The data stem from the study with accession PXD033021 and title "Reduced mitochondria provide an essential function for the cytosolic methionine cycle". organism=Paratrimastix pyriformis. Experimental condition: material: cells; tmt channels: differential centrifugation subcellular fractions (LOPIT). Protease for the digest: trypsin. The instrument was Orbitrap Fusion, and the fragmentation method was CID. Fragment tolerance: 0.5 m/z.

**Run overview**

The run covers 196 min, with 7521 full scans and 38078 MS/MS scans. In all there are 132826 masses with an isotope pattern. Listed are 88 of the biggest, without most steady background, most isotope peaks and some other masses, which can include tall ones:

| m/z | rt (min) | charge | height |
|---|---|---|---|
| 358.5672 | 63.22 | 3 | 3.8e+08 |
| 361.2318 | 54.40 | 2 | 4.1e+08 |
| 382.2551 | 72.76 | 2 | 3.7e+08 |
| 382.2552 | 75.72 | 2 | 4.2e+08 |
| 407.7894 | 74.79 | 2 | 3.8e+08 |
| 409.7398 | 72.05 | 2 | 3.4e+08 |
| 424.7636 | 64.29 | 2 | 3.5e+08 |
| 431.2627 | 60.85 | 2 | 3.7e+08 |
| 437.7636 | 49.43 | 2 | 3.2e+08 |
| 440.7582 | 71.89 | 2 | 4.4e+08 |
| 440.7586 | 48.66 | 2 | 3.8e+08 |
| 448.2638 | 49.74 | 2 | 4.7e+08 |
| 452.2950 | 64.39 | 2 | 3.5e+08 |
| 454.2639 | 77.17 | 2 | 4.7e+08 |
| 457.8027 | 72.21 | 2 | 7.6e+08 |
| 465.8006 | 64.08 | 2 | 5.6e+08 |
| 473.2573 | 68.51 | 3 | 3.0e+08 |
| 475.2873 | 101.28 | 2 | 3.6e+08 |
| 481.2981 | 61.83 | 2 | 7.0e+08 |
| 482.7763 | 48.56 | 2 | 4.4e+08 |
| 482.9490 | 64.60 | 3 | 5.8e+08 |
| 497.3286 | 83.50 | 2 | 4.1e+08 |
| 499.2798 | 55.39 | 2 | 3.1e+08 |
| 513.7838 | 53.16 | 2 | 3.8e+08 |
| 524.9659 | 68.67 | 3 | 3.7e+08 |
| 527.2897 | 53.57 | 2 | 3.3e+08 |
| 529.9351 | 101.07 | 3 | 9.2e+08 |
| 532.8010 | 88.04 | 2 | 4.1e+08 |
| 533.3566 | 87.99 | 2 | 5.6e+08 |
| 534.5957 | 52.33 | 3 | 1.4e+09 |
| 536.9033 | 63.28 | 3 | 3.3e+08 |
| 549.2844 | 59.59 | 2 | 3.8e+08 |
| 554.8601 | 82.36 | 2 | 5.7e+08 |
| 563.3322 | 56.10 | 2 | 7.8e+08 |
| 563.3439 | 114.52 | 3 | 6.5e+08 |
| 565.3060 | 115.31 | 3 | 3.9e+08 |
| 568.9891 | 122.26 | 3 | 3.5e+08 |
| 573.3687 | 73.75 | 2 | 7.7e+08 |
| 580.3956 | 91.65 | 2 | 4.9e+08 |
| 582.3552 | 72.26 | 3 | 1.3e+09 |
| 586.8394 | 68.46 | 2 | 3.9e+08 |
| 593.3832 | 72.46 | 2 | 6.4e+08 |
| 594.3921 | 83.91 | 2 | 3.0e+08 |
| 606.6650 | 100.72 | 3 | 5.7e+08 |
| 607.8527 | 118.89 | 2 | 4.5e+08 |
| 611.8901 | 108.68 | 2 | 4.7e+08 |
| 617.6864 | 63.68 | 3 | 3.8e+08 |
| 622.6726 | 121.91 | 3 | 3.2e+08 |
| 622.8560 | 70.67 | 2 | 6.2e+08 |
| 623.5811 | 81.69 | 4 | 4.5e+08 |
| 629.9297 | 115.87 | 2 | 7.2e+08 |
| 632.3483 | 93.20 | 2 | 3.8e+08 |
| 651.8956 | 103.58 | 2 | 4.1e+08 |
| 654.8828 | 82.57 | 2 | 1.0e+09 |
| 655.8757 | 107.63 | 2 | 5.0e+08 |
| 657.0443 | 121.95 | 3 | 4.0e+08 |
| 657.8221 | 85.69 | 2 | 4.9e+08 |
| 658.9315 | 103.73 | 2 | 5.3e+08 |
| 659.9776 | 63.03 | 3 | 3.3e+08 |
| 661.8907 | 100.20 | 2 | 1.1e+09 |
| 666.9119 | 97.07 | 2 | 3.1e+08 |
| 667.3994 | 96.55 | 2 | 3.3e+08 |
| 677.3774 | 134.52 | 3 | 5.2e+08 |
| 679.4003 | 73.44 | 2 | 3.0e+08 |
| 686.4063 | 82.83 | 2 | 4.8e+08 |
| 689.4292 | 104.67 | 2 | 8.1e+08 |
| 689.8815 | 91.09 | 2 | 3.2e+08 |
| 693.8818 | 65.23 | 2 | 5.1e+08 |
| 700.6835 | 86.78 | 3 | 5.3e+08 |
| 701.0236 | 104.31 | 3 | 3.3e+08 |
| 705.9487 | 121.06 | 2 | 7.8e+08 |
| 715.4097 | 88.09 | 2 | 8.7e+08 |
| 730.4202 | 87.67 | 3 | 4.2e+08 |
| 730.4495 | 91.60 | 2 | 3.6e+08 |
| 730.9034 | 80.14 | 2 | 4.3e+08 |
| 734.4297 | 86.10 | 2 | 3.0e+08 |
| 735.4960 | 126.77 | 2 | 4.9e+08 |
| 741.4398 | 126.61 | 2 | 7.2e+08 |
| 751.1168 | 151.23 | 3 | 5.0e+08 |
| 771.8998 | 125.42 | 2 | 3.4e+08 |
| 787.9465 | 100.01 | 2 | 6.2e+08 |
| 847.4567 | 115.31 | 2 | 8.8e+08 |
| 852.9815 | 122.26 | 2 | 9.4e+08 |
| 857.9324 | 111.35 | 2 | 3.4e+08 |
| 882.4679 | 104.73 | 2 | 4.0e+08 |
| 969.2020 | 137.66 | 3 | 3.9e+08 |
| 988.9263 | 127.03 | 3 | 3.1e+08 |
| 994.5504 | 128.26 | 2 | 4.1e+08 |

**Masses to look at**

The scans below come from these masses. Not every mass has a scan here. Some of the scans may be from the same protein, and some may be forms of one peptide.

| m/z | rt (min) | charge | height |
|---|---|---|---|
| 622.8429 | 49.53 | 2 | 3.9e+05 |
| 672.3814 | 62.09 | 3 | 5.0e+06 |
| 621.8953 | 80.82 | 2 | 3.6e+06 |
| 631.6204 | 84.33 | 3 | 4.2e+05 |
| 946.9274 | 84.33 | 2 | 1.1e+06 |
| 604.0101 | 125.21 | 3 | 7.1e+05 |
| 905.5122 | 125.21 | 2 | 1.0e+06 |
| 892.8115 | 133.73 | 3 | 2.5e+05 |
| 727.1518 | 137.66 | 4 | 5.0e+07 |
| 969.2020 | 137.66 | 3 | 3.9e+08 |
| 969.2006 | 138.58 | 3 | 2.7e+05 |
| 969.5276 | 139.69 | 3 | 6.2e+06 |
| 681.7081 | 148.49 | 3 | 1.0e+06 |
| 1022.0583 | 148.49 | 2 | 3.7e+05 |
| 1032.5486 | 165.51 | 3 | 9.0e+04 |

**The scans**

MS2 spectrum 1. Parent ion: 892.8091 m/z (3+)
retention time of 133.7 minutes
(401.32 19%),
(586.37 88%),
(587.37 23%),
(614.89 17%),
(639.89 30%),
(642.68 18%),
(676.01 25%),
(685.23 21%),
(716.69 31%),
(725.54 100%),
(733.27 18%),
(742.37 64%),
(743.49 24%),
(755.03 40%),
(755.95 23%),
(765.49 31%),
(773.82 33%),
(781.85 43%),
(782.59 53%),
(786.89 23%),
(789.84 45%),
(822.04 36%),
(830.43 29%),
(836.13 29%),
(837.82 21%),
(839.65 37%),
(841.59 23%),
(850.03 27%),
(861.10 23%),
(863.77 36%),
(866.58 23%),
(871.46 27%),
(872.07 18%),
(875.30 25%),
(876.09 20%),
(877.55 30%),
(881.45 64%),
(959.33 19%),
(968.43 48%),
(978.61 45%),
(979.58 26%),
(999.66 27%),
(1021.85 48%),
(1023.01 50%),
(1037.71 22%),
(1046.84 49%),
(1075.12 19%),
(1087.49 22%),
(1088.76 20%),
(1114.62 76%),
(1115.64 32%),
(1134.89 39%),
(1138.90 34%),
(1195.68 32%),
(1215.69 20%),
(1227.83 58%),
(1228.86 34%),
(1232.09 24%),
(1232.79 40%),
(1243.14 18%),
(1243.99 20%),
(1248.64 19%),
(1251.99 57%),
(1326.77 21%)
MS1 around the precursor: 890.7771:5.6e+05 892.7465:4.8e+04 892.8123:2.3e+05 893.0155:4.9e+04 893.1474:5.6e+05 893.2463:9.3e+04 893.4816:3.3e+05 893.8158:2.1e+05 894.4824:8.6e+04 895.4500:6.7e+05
Fragment matches: 401.32 [y3 +LIR], 586.37 [y5 +GQ], 742.37 [y7 +GV], 871.46 [y8 +E], 999.66 [y9 +Q], 1114.62 [y10 +D], 1227.83 [y11 +L], 1326.77 [y12 +V], 850.03 [y15++ +PFQ], 1232.09 [y19++], 822.04 [y19+++], 978.61 [b6], 676.01 [b9++ +PFQ], 725.54 [b10++ +V], 781.85 [b11++ +L], 839.65 [b12++ +D], 968.43 [b14++ +QE], 1138.90 [b18++], 1251.99 [b20++ +LI], 587.37 [y5 isotope], 743.49 [y7 isotope], 979.58 [b6 isotope], 1115.64 [y10 isotope], 1228.86 [y11 isotope]
Top hit: NVYEK(tmt)DPFQVLDQEGVGQLIR (prob. 99%)
Source protein: Pyruvate, phosphate dikinase (PPDK, A0SNX6)

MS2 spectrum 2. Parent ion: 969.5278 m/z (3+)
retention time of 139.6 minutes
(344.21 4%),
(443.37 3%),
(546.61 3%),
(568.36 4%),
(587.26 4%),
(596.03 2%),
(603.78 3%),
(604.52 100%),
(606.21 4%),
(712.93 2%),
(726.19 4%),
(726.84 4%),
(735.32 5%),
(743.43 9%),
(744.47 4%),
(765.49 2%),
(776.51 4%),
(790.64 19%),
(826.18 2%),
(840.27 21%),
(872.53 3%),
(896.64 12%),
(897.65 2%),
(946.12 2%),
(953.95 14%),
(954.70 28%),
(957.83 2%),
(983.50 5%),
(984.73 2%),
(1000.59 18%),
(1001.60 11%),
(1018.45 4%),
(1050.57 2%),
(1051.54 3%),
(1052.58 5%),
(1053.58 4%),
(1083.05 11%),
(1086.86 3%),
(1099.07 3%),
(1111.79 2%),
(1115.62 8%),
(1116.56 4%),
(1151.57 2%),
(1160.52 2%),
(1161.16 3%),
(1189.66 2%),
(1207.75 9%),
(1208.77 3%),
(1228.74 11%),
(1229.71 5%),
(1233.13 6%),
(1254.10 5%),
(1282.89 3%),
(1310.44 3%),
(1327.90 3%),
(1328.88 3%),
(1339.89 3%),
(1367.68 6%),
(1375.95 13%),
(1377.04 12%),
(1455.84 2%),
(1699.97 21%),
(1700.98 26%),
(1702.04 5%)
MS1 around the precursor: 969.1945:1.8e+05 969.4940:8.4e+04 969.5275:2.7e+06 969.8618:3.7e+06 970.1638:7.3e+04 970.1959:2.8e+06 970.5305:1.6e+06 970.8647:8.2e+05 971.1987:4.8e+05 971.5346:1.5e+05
Compared with scan 1, this peptide measures about 230.16 Da heavier. Moved by the same mass, divided by the ion's charge: that scan's b9++ to 790.64, b10++ to 840.27, b11++ to 896.64, b14++ to 1083.05.
Fragment matches: 587.26 [y5], 743.43 [y7 +GV], 872.53 [y8 +E], 1000.59 [y9 +Q], 1115.62 [y10 +D], 1228.74 [y11 +L], 1327.90 [y12 +V], 1455.84 [y13 +Q], 1699.97 [y15 +PF], 1086.86 [y17++ +K(tmt)D], 344.21 [b1 +(tmt)-N], 443.37 [b2 +V], 735.32 [b4 +YE], 1207.75 [b6 +K(tmt)D], 604.52 [b6++], 790.64 [b9++ +PFQ], 840.27 [b10++ +V], 896.64 [b11++ +L], 953.95 [b12++ +D], 1083.05 [b14++ +QE], 1310.44 [b19++], 983.50 [y9-NH3], 744.47 [y7 isotope], 1001.60 [y9 isotope], 1116.56 [y10 isotope], 1208.77 [b6 isotope], 1229.71 [y11 isotope], 1328.88 [y12 isotope], 1700.98 [y15 isotope]
Top hit: (tmt)-NVYEK(tmt)DPFQVLDQEGVGQ(deam)LIR (prob. 80%); or (tmt)-NVYEK(tmt)DPFQVLDQ(deam)EGVGQLIR (prob. 5%)
Positional isomers that this scan does not fully resolve.
Source protein: Pyruvate, phosphate dikinase (PPDK, A0SNX6)

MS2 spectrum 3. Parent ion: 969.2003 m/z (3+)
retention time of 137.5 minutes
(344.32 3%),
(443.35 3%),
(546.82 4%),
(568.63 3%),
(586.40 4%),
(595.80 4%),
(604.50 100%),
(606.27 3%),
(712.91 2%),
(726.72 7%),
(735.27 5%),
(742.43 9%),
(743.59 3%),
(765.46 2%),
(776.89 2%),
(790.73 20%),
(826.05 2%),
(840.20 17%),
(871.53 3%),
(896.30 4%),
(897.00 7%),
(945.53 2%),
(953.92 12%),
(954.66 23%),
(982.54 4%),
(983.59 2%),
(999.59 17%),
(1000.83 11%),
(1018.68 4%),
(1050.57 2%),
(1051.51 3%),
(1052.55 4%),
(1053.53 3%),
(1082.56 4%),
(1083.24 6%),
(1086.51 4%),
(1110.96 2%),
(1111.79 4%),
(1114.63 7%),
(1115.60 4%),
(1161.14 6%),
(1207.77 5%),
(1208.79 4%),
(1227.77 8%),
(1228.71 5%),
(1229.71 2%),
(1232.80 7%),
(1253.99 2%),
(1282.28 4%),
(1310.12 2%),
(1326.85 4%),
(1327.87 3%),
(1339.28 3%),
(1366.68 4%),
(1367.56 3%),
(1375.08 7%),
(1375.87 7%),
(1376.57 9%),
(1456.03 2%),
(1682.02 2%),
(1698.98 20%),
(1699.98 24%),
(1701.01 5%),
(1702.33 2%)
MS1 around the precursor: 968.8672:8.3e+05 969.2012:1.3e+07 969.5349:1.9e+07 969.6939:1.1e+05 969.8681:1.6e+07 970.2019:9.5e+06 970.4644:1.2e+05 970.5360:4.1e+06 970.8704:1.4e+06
Against scan 1, the neutral mass is about 229.17 Da heavier. The peaks in common include scan 1's y5, y7, y8, y9, y10, y11 and y12. Moved by the same mass, divided by the ion's charge: that scan's b6 to 1207.77, b9++ to 790.73, b10++ to 840.20, b12++ to 953.92, b14++ to 1082.56.
Fragment matches: 586.40 [y5], 742.43 [y7 +GV], 871.53 [y8 +E], 999.59 [y9 +Q], 1114.63 [y10 +D], 1227.77 [y11 +L], 1326.85 [y12 +V], 1698.98 [y15 +PFQ], 344.32 [b1 +(tmt)-N], 443.35 [b2 +V], 606.27 [b3 +Y], 735.27 [b4 +E], 546.82 [b5++ +K(tmt)], 1207.77 [b6 +D], 604.50 [b6++], 790.73 [b9++ +PFQ], 840.20 [b10++ +V], 953.92 [b12++ +LD], 1082.56 [b14++ +QE], 982.54 [y9-NH3], 743.59 [y7 isotope], 983.59 [y9-NH3 isotope], 1115.60 [y10 isotope], 1208.79 [b6 isotope], 1228.71 [y11 isotope], 1327.87 [y12 isotope], 1699.98 [y15 isotope]
Top hit: (tmt)-NVYEK(tmt)DPFQVLDQEGVGQLIR (prob. 99%)
Source protein: Pyruvate, phosphate dikinase (PPDK, A0SNX6)

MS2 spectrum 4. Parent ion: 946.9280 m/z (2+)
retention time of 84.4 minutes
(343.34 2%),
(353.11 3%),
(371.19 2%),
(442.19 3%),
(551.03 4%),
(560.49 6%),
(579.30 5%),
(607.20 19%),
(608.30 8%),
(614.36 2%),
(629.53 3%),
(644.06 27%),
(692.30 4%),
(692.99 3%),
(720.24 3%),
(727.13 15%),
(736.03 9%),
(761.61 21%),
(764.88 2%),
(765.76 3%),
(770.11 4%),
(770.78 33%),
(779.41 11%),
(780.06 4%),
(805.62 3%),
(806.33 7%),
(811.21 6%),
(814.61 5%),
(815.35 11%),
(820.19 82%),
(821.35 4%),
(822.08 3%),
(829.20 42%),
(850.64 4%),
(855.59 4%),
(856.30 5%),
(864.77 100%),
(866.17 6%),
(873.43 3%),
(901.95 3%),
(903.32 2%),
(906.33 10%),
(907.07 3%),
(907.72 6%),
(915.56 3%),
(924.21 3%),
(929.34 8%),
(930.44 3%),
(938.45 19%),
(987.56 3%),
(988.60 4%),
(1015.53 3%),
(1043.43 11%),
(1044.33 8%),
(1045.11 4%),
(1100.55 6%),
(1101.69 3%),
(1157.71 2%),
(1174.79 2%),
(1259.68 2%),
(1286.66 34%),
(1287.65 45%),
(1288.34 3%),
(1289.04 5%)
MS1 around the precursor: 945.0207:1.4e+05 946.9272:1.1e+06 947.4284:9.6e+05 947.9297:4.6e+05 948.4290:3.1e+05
Fragment matches: 607.20 [y6], 987.56 [y10], 720.24 [b4], 906.33 [b6 +GE], 1043.43 [b7 +H], 1100.55 [b8 +G], 1286.66 [b10 +GE], 644.06 [b10++], 779.41 [b13++ +PSS], 829.20 [b14++ +V], 864.77 [b15++ +A], 1015.53 [a7], 736.03 [b12++ or y7], 608.30 [y6 isotope], 1044.33 [b7 isotope], 1101.69 [b8 isotope]
Top hit: (tmt)-C(cam)GIC(cam)GEHGGEPSSVAF (prob. 99%)
Source protein: Pyruvate, phosphate dikinase (PPDK, A0SNX6)

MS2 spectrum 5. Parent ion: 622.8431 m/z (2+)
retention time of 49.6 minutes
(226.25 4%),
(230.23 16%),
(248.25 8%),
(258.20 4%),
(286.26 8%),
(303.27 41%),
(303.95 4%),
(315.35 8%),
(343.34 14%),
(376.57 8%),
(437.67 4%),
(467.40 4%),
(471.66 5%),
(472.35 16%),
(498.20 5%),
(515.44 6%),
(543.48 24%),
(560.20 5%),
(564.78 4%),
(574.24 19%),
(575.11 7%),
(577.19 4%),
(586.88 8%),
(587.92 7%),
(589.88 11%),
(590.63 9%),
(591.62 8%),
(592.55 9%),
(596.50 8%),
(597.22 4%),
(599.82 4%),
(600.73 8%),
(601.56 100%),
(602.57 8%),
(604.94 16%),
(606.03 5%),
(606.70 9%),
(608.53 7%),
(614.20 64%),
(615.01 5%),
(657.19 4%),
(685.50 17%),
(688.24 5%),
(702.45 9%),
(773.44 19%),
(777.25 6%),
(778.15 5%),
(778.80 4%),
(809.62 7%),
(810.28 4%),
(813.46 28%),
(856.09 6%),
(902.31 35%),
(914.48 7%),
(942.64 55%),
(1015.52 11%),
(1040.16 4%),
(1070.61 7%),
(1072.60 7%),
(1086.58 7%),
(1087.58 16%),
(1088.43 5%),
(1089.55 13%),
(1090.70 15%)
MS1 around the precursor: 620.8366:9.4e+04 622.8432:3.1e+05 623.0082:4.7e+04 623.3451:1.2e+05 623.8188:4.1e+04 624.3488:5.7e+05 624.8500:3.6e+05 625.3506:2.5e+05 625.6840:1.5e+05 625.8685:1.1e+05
Fragment matches: 303.27 [y2 +QR], 702.45 [y6], 773.44 [y7 +A], 902.31 [y8 +E], 343.34 [b1 +(tmt)-I], 472.35 [b2 +E], 543.48 [b3 +A], 685.50 [b5 +AA], 813.46 [b6 +Q], 942.64 [b7 +E], 1070.61 [b8 +Q], 286.26 [y2-NH3], 596.50 [b4-H2O], 315.35 [a1], 515.44 [a3], 614.20 [precursor-H2O++]
Top hit: (tmt)-IEAAAQEQR (prob. 98%)
Source protein: Uncharacterized protein (PAPYR_7266, A0ABQ8UIT2)

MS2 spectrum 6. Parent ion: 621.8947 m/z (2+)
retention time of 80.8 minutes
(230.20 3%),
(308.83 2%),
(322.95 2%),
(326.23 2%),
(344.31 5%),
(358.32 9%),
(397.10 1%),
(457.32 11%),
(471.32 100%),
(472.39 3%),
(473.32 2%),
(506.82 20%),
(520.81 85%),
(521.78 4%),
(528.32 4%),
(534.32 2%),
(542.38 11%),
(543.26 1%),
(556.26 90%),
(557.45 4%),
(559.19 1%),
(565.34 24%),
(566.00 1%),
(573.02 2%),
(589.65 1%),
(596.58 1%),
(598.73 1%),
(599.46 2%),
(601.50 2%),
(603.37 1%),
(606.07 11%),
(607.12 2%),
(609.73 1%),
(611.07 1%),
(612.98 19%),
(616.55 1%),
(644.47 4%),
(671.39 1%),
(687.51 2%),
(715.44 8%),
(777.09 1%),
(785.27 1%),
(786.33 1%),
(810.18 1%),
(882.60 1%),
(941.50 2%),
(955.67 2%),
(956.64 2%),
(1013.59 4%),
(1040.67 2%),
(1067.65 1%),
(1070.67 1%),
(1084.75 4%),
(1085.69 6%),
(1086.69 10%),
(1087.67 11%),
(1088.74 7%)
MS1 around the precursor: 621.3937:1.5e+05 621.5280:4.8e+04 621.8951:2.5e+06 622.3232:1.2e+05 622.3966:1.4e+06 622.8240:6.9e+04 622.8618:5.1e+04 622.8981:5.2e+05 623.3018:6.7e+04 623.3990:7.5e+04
Fragment matches: 528.32 [y5], 599.46 [y6 +A], 644.47 [b2 +(tmt)-GK(tmt)], 715.44 [b3 +A], 941.50 [b5 +PE], 471.32 [b5++], 1040.67 [b6 +V], 520.81 [b6++], 556.26 [b7++ +A], 687.51 [a3], 612.98 [precursor-H2O++]
Top hit: (tmt)-GK(tmt)APEVAL (prob. 90%)
Source protein: Pyruvate, phosphate dikinase (PPDK, A0SNX6)

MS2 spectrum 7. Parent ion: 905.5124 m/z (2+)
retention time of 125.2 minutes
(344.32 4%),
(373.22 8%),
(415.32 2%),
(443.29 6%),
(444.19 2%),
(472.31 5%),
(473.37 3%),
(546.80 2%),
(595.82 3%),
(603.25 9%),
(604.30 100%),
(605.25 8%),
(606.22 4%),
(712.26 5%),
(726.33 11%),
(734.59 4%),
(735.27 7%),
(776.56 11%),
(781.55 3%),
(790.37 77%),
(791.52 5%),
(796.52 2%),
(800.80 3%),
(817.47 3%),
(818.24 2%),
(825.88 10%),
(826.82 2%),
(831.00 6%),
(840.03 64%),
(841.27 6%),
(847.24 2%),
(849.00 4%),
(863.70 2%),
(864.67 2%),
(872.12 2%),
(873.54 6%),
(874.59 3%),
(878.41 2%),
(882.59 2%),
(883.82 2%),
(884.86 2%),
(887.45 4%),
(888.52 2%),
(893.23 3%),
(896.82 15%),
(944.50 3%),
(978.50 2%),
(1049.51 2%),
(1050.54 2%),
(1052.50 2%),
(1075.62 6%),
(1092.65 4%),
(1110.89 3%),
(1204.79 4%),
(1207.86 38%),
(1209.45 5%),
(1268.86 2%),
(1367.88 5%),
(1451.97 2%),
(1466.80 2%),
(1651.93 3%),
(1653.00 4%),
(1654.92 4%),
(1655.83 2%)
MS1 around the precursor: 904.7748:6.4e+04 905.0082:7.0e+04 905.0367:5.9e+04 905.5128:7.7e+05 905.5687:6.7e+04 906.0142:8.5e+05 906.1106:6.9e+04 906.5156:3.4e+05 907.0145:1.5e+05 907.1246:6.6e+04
Relative to scan 3, this peptide measures about 1095.57 Da lighter. Shared peaks include scan 3's b1, b2, b4, b6, b6++, b9++ and b10++. Shifted by that mass: scan 3's y15 to 603.25 (y5 here).
Fragment matches: 603.25 [y5], 1204.79 [y8 +EK(tmt)D], 1367.88 [y9 +Y], 1466.80 [y10 +V], 344.32 [b1 +(tmt)-N], 443.29 [b2 +V], 735.27 [b4 +YE], 1092.65 [b5 +K(tmt)], 1207.86 [b6 +D], 604.30 [b6++], 1451.97 [b8 +PF], 726.33 [b8++], 790.37 [b9++ +Q], 840.03 [b10++ +V], 415.32 [a2], 896.82 [precursor-H2O++], 444.19 [b2 isotope]
Top hit: (tmt)-NVYEK(tmt)DPFQVL (prob. 99%)
Source protein: Pyruvate, phosphate dikinase (PPDK, A0SNX6)

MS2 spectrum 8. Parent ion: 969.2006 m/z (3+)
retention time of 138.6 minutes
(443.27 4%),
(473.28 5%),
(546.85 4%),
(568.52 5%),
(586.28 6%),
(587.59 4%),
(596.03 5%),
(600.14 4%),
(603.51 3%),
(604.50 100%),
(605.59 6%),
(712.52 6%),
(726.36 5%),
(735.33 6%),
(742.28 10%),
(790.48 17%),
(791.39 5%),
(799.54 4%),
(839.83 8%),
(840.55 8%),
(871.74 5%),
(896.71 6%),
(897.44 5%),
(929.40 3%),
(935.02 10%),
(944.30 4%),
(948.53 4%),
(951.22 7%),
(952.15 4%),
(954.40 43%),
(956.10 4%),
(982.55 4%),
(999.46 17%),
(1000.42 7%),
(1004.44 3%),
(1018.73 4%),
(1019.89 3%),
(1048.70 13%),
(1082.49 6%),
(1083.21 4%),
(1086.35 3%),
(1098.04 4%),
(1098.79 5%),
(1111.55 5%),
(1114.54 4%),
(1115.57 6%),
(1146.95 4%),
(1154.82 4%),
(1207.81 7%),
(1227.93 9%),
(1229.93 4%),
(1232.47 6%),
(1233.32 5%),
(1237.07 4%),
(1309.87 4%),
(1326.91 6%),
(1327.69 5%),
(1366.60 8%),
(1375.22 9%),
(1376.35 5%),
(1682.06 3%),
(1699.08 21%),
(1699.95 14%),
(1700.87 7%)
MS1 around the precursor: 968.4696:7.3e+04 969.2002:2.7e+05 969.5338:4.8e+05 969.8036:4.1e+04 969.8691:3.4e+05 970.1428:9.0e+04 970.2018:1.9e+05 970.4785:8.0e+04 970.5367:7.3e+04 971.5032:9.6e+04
Same precursor as scan 3. Recurring here: scan 3's b9++, b12++, y7, y8, y9, y11, y12 and y15.
Fragment matches: 742.28 [y7], 871.74 [y8 +E], 999.46 [y9 +Q], 1227.93 [y11 +LD], 1326.91 [y12 +V], 1699.08 [y15 +PFQ], 1086.35 [y17++ +K(tmt)D], 1232.47 [y19++ +YE], 443.27 [b2 +(tmt)-NV], 1207.81 [b6], 604.50 [b6++], 790.48 [b9++ +PFQ], 896.71 [b11++ +VL], 954.40 [b12++ +D], 1366.60 [b20++], 568.52 [y5-H2O], 1000.42 [y9 isotope], 1699.95 [y15 isotope]
Top hit: (tmt)-NVYEK(tmt)DPFQVLDQEGVGQLIR (prob. 99%)
Source protein: Pyruvate, phosphate dikinase (PPDK, A0SNX6)

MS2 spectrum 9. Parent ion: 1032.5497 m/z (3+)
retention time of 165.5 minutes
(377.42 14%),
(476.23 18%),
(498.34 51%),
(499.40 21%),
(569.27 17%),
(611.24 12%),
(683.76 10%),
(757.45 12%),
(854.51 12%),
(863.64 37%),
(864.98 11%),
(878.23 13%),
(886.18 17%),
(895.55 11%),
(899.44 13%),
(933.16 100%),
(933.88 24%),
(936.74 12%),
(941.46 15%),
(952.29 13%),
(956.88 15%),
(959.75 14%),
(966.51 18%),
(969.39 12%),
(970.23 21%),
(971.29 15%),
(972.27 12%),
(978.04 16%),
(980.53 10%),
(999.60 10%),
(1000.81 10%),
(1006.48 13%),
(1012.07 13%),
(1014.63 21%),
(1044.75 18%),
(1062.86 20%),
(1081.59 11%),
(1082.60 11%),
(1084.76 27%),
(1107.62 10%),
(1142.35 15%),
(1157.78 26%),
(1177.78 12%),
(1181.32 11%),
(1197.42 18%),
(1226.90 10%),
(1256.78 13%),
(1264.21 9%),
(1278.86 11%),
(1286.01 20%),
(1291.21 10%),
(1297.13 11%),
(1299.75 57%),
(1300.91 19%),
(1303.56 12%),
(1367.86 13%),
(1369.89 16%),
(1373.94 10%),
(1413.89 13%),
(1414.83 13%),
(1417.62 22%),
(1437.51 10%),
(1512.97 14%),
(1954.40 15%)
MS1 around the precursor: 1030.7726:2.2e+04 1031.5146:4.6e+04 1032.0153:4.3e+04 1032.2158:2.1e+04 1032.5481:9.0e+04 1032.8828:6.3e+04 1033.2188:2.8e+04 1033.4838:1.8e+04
Fragment matches: none
Top hit: unknown

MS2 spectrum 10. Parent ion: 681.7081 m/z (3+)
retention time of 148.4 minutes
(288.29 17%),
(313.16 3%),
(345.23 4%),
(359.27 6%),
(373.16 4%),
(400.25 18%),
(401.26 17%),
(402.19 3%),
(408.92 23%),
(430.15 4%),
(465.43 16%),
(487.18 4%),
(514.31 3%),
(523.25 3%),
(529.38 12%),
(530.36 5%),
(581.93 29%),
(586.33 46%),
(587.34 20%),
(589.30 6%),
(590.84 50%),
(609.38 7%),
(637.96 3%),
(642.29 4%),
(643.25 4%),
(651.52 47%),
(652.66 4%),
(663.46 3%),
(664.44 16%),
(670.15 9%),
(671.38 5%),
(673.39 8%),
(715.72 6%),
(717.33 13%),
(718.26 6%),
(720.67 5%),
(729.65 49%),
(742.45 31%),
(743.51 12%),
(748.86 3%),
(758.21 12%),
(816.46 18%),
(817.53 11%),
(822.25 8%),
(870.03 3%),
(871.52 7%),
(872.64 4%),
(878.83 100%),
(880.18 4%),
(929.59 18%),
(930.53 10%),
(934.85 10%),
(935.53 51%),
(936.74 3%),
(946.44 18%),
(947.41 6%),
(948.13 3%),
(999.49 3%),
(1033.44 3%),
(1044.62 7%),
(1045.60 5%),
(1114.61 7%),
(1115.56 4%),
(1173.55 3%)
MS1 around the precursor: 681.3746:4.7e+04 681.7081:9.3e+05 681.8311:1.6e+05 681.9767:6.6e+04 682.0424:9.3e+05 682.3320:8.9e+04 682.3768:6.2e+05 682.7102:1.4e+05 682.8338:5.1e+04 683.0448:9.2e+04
Against scan 1, this peptide measures about 633.30 Da lighter. Recurring here: scan 1's y3, y5, y7, y8, y9 and y10. Shifted by that mass, divided by the ion's charge: scan 1's b6 to 345.23 (b1 here), b10++ to 408.92 (b5++ here), b11++ to 465.43 (b6++ here), b14++ to 651.52 (b9++ here), b18++ to 822.25 (b13++ here).
Fragment matches: 288.29 [y2 +IR], 401.26 [y3 +L], 529.38 [y4 +Q], 586.33 [y5 +G], 742.45 [y7 +GV], 871.52 [y8 +E], 999.49 [y9 +Q], 1114.61 [y10 +D], 345.23 [b1 +(tmt)-D], 589.30 [b3 +PF], 717.33 [b4 +Q], 816.46 [b5 +V], 408.92 [b5++], 929.59 [b6 +L], 465.43 [b6++], 1044.62 [b7 +D], 651.52 [b9++ +QE], 729.65 [b11++ +GV], 758.21 [b12++ +G], 822.25 [b13++ +Q], 878.83 [b14++ +L], 934.85 [b15++ +I], 642.29 [b9-H2O++], 748.86 [b12-H2O++], 402.19 [y3 isotope], 530.36 [y4 isotope], 587.34 [y5 isotope], 718.26 [b4 isotope], 743.51 [y7 isotope], 817.53 [b5 isotope], 872.64 [y8 isotope], 930.53 [b6 isotope], 1045.60 [b7 isotope], 1115.56 [y10 isotope]
Top hit: (tmt)-DPFQVLDQEGVGQLIR (prob. 99%)
Source protein: Pyruvate, phosphate dikinase (PPDK, A0SNX6)

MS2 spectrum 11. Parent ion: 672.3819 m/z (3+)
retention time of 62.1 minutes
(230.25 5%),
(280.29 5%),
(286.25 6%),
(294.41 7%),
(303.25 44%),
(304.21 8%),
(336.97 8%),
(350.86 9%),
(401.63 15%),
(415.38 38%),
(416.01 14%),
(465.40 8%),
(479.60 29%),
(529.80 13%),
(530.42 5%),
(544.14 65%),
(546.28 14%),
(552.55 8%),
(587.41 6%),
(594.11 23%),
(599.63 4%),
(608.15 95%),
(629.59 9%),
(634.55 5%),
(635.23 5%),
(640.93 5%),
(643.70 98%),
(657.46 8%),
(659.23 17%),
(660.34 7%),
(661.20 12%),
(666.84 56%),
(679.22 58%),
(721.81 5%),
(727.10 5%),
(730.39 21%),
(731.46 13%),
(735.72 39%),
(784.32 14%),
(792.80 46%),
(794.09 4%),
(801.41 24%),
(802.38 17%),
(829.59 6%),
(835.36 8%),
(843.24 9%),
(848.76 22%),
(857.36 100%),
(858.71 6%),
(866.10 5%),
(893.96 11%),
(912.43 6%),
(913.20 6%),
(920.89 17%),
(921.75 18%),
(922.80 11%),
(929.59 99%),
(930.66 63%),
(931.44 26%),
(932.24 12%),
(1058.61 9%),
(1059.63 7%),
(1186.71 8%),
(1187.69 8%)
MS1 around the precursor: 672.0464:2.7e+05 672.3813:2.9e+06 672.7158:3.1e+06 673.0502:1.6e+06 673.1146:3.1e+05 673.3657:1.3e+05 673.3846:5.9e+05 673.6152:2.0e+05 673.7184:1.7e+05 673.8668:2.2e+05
Fragment matches: 303.25 [y2 +QR], 546.28 [y4 +NE], 659.23 [y5 +L], 730.39 [y6 +A], 801.41 [y7 +A], 401.63 [y7++], 465.40 [y8++ +Q], 1058.61 [y9 +E], 529.80 [y9++], 594.11 [y10++ +Q], 587.41 [b1 +(tmt)-K(tmt)], 294.41 [b1++], 350.86 [b2++ +L], 829.59 [b3 +E], 415.38 [b3++], 479.60 [b4++ +Q], 544.14 [b5++ +E], 608.15 [b6++ +Q], 643.70 [b7++ +A], 679.22 [b8++ +A], 735.72 [b9++ +L], 792.80 [b10++ +N], 857.36 [b11++ +E], 920.89 [b12++ +Q], 286.25 [y2-NH3], 634.55 [b7-H2O++], 929.59 [y8 or a4], 660.34 [y5 isotope], 731.46 [y6 isotope], 1059.63 [y9 isotope]
Top hit: (tmt)-K(tmt)LEQEQAALNEQR (prob. 99%)
Source protein: Uncharacterized protein (PAPYR_7266, A0ABQ8UIT2)

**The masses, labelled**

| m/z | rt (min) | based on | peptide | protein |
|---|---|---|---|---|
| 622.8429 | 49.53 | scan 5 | (tmt)-IEAAAQEQR | Uncharacterized protein (A0ABQ8UIT2) |
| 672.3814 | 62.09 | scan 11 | (tmt)-K(tmt)LEQEQAALNEQR | Uncharacterized protein (A0ABQ8UIT2) |
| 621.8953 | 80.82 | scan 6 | (tmt)-GK(tmt)APEVAL | PPDK |
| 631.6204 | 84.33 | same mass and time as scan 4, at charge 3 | (tmt)-C(cam)GIC(cam)GEHGGEPSSVAF | PPDK |
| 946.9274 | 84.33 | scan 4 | (tmt)-C(cam)GIC(cam)GEHGGEPSSVAF | PPDK |
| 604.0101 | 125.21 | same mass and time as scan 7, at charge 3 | (tmt)-NVYEK(tmt)DPFQVL | PPDK |
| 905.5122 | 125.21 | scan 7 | (tmt)-NVYEK(tmt)DPFQVL | PPDK |
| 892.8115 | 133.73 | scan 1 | NVYEK(tmt)DPFQVLDQEGVGQLIR | PPDK |
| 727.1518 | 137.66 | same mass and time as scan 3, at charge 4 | (tmt)-NVYEK(tmt)DPFQVLDQEGVGQLIR | PPDK |
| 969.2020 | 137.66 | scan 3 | (tmt)-NVYEK(tmt)DPFQVLDQEGVGQLIR | PPDK |
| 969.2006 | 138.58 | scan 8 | (tmt)-NVYEK(tmt)DPFQVLDQEGVGQLIR | PPDK |
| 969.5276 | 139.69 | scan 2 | (tmt)-NVYEK(tmt)DPFQVLDQEGVGQ(deam)LIR (site uncertain) | PPDK |
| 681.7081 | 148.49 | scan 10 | (tmt)-DPFQVLDQEGVGQLIR | PPDK |
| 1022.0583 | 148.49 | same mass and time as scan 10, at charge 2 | (tmt)-DPFQVLDQEGVGQLIR | PPDK |
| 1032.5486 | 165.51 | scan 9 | unknown | - |

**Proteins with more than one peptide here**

- Scans 1, 2, 3, 4, 6, 7, 8 and 10: 5 peptides of Pyruvate, phosphate dikinase (PPDK, A0SNX6). These scans cover residues 789-809, 824-839 and 871-878 of its 878 residues.
- Scans 5 and 11: 2 peptides of Uncharacterized protein (PAPYR_7266, A0ABQ8UIT2). These scans cover residues 836-848 and 862-870 of its 1011 residues.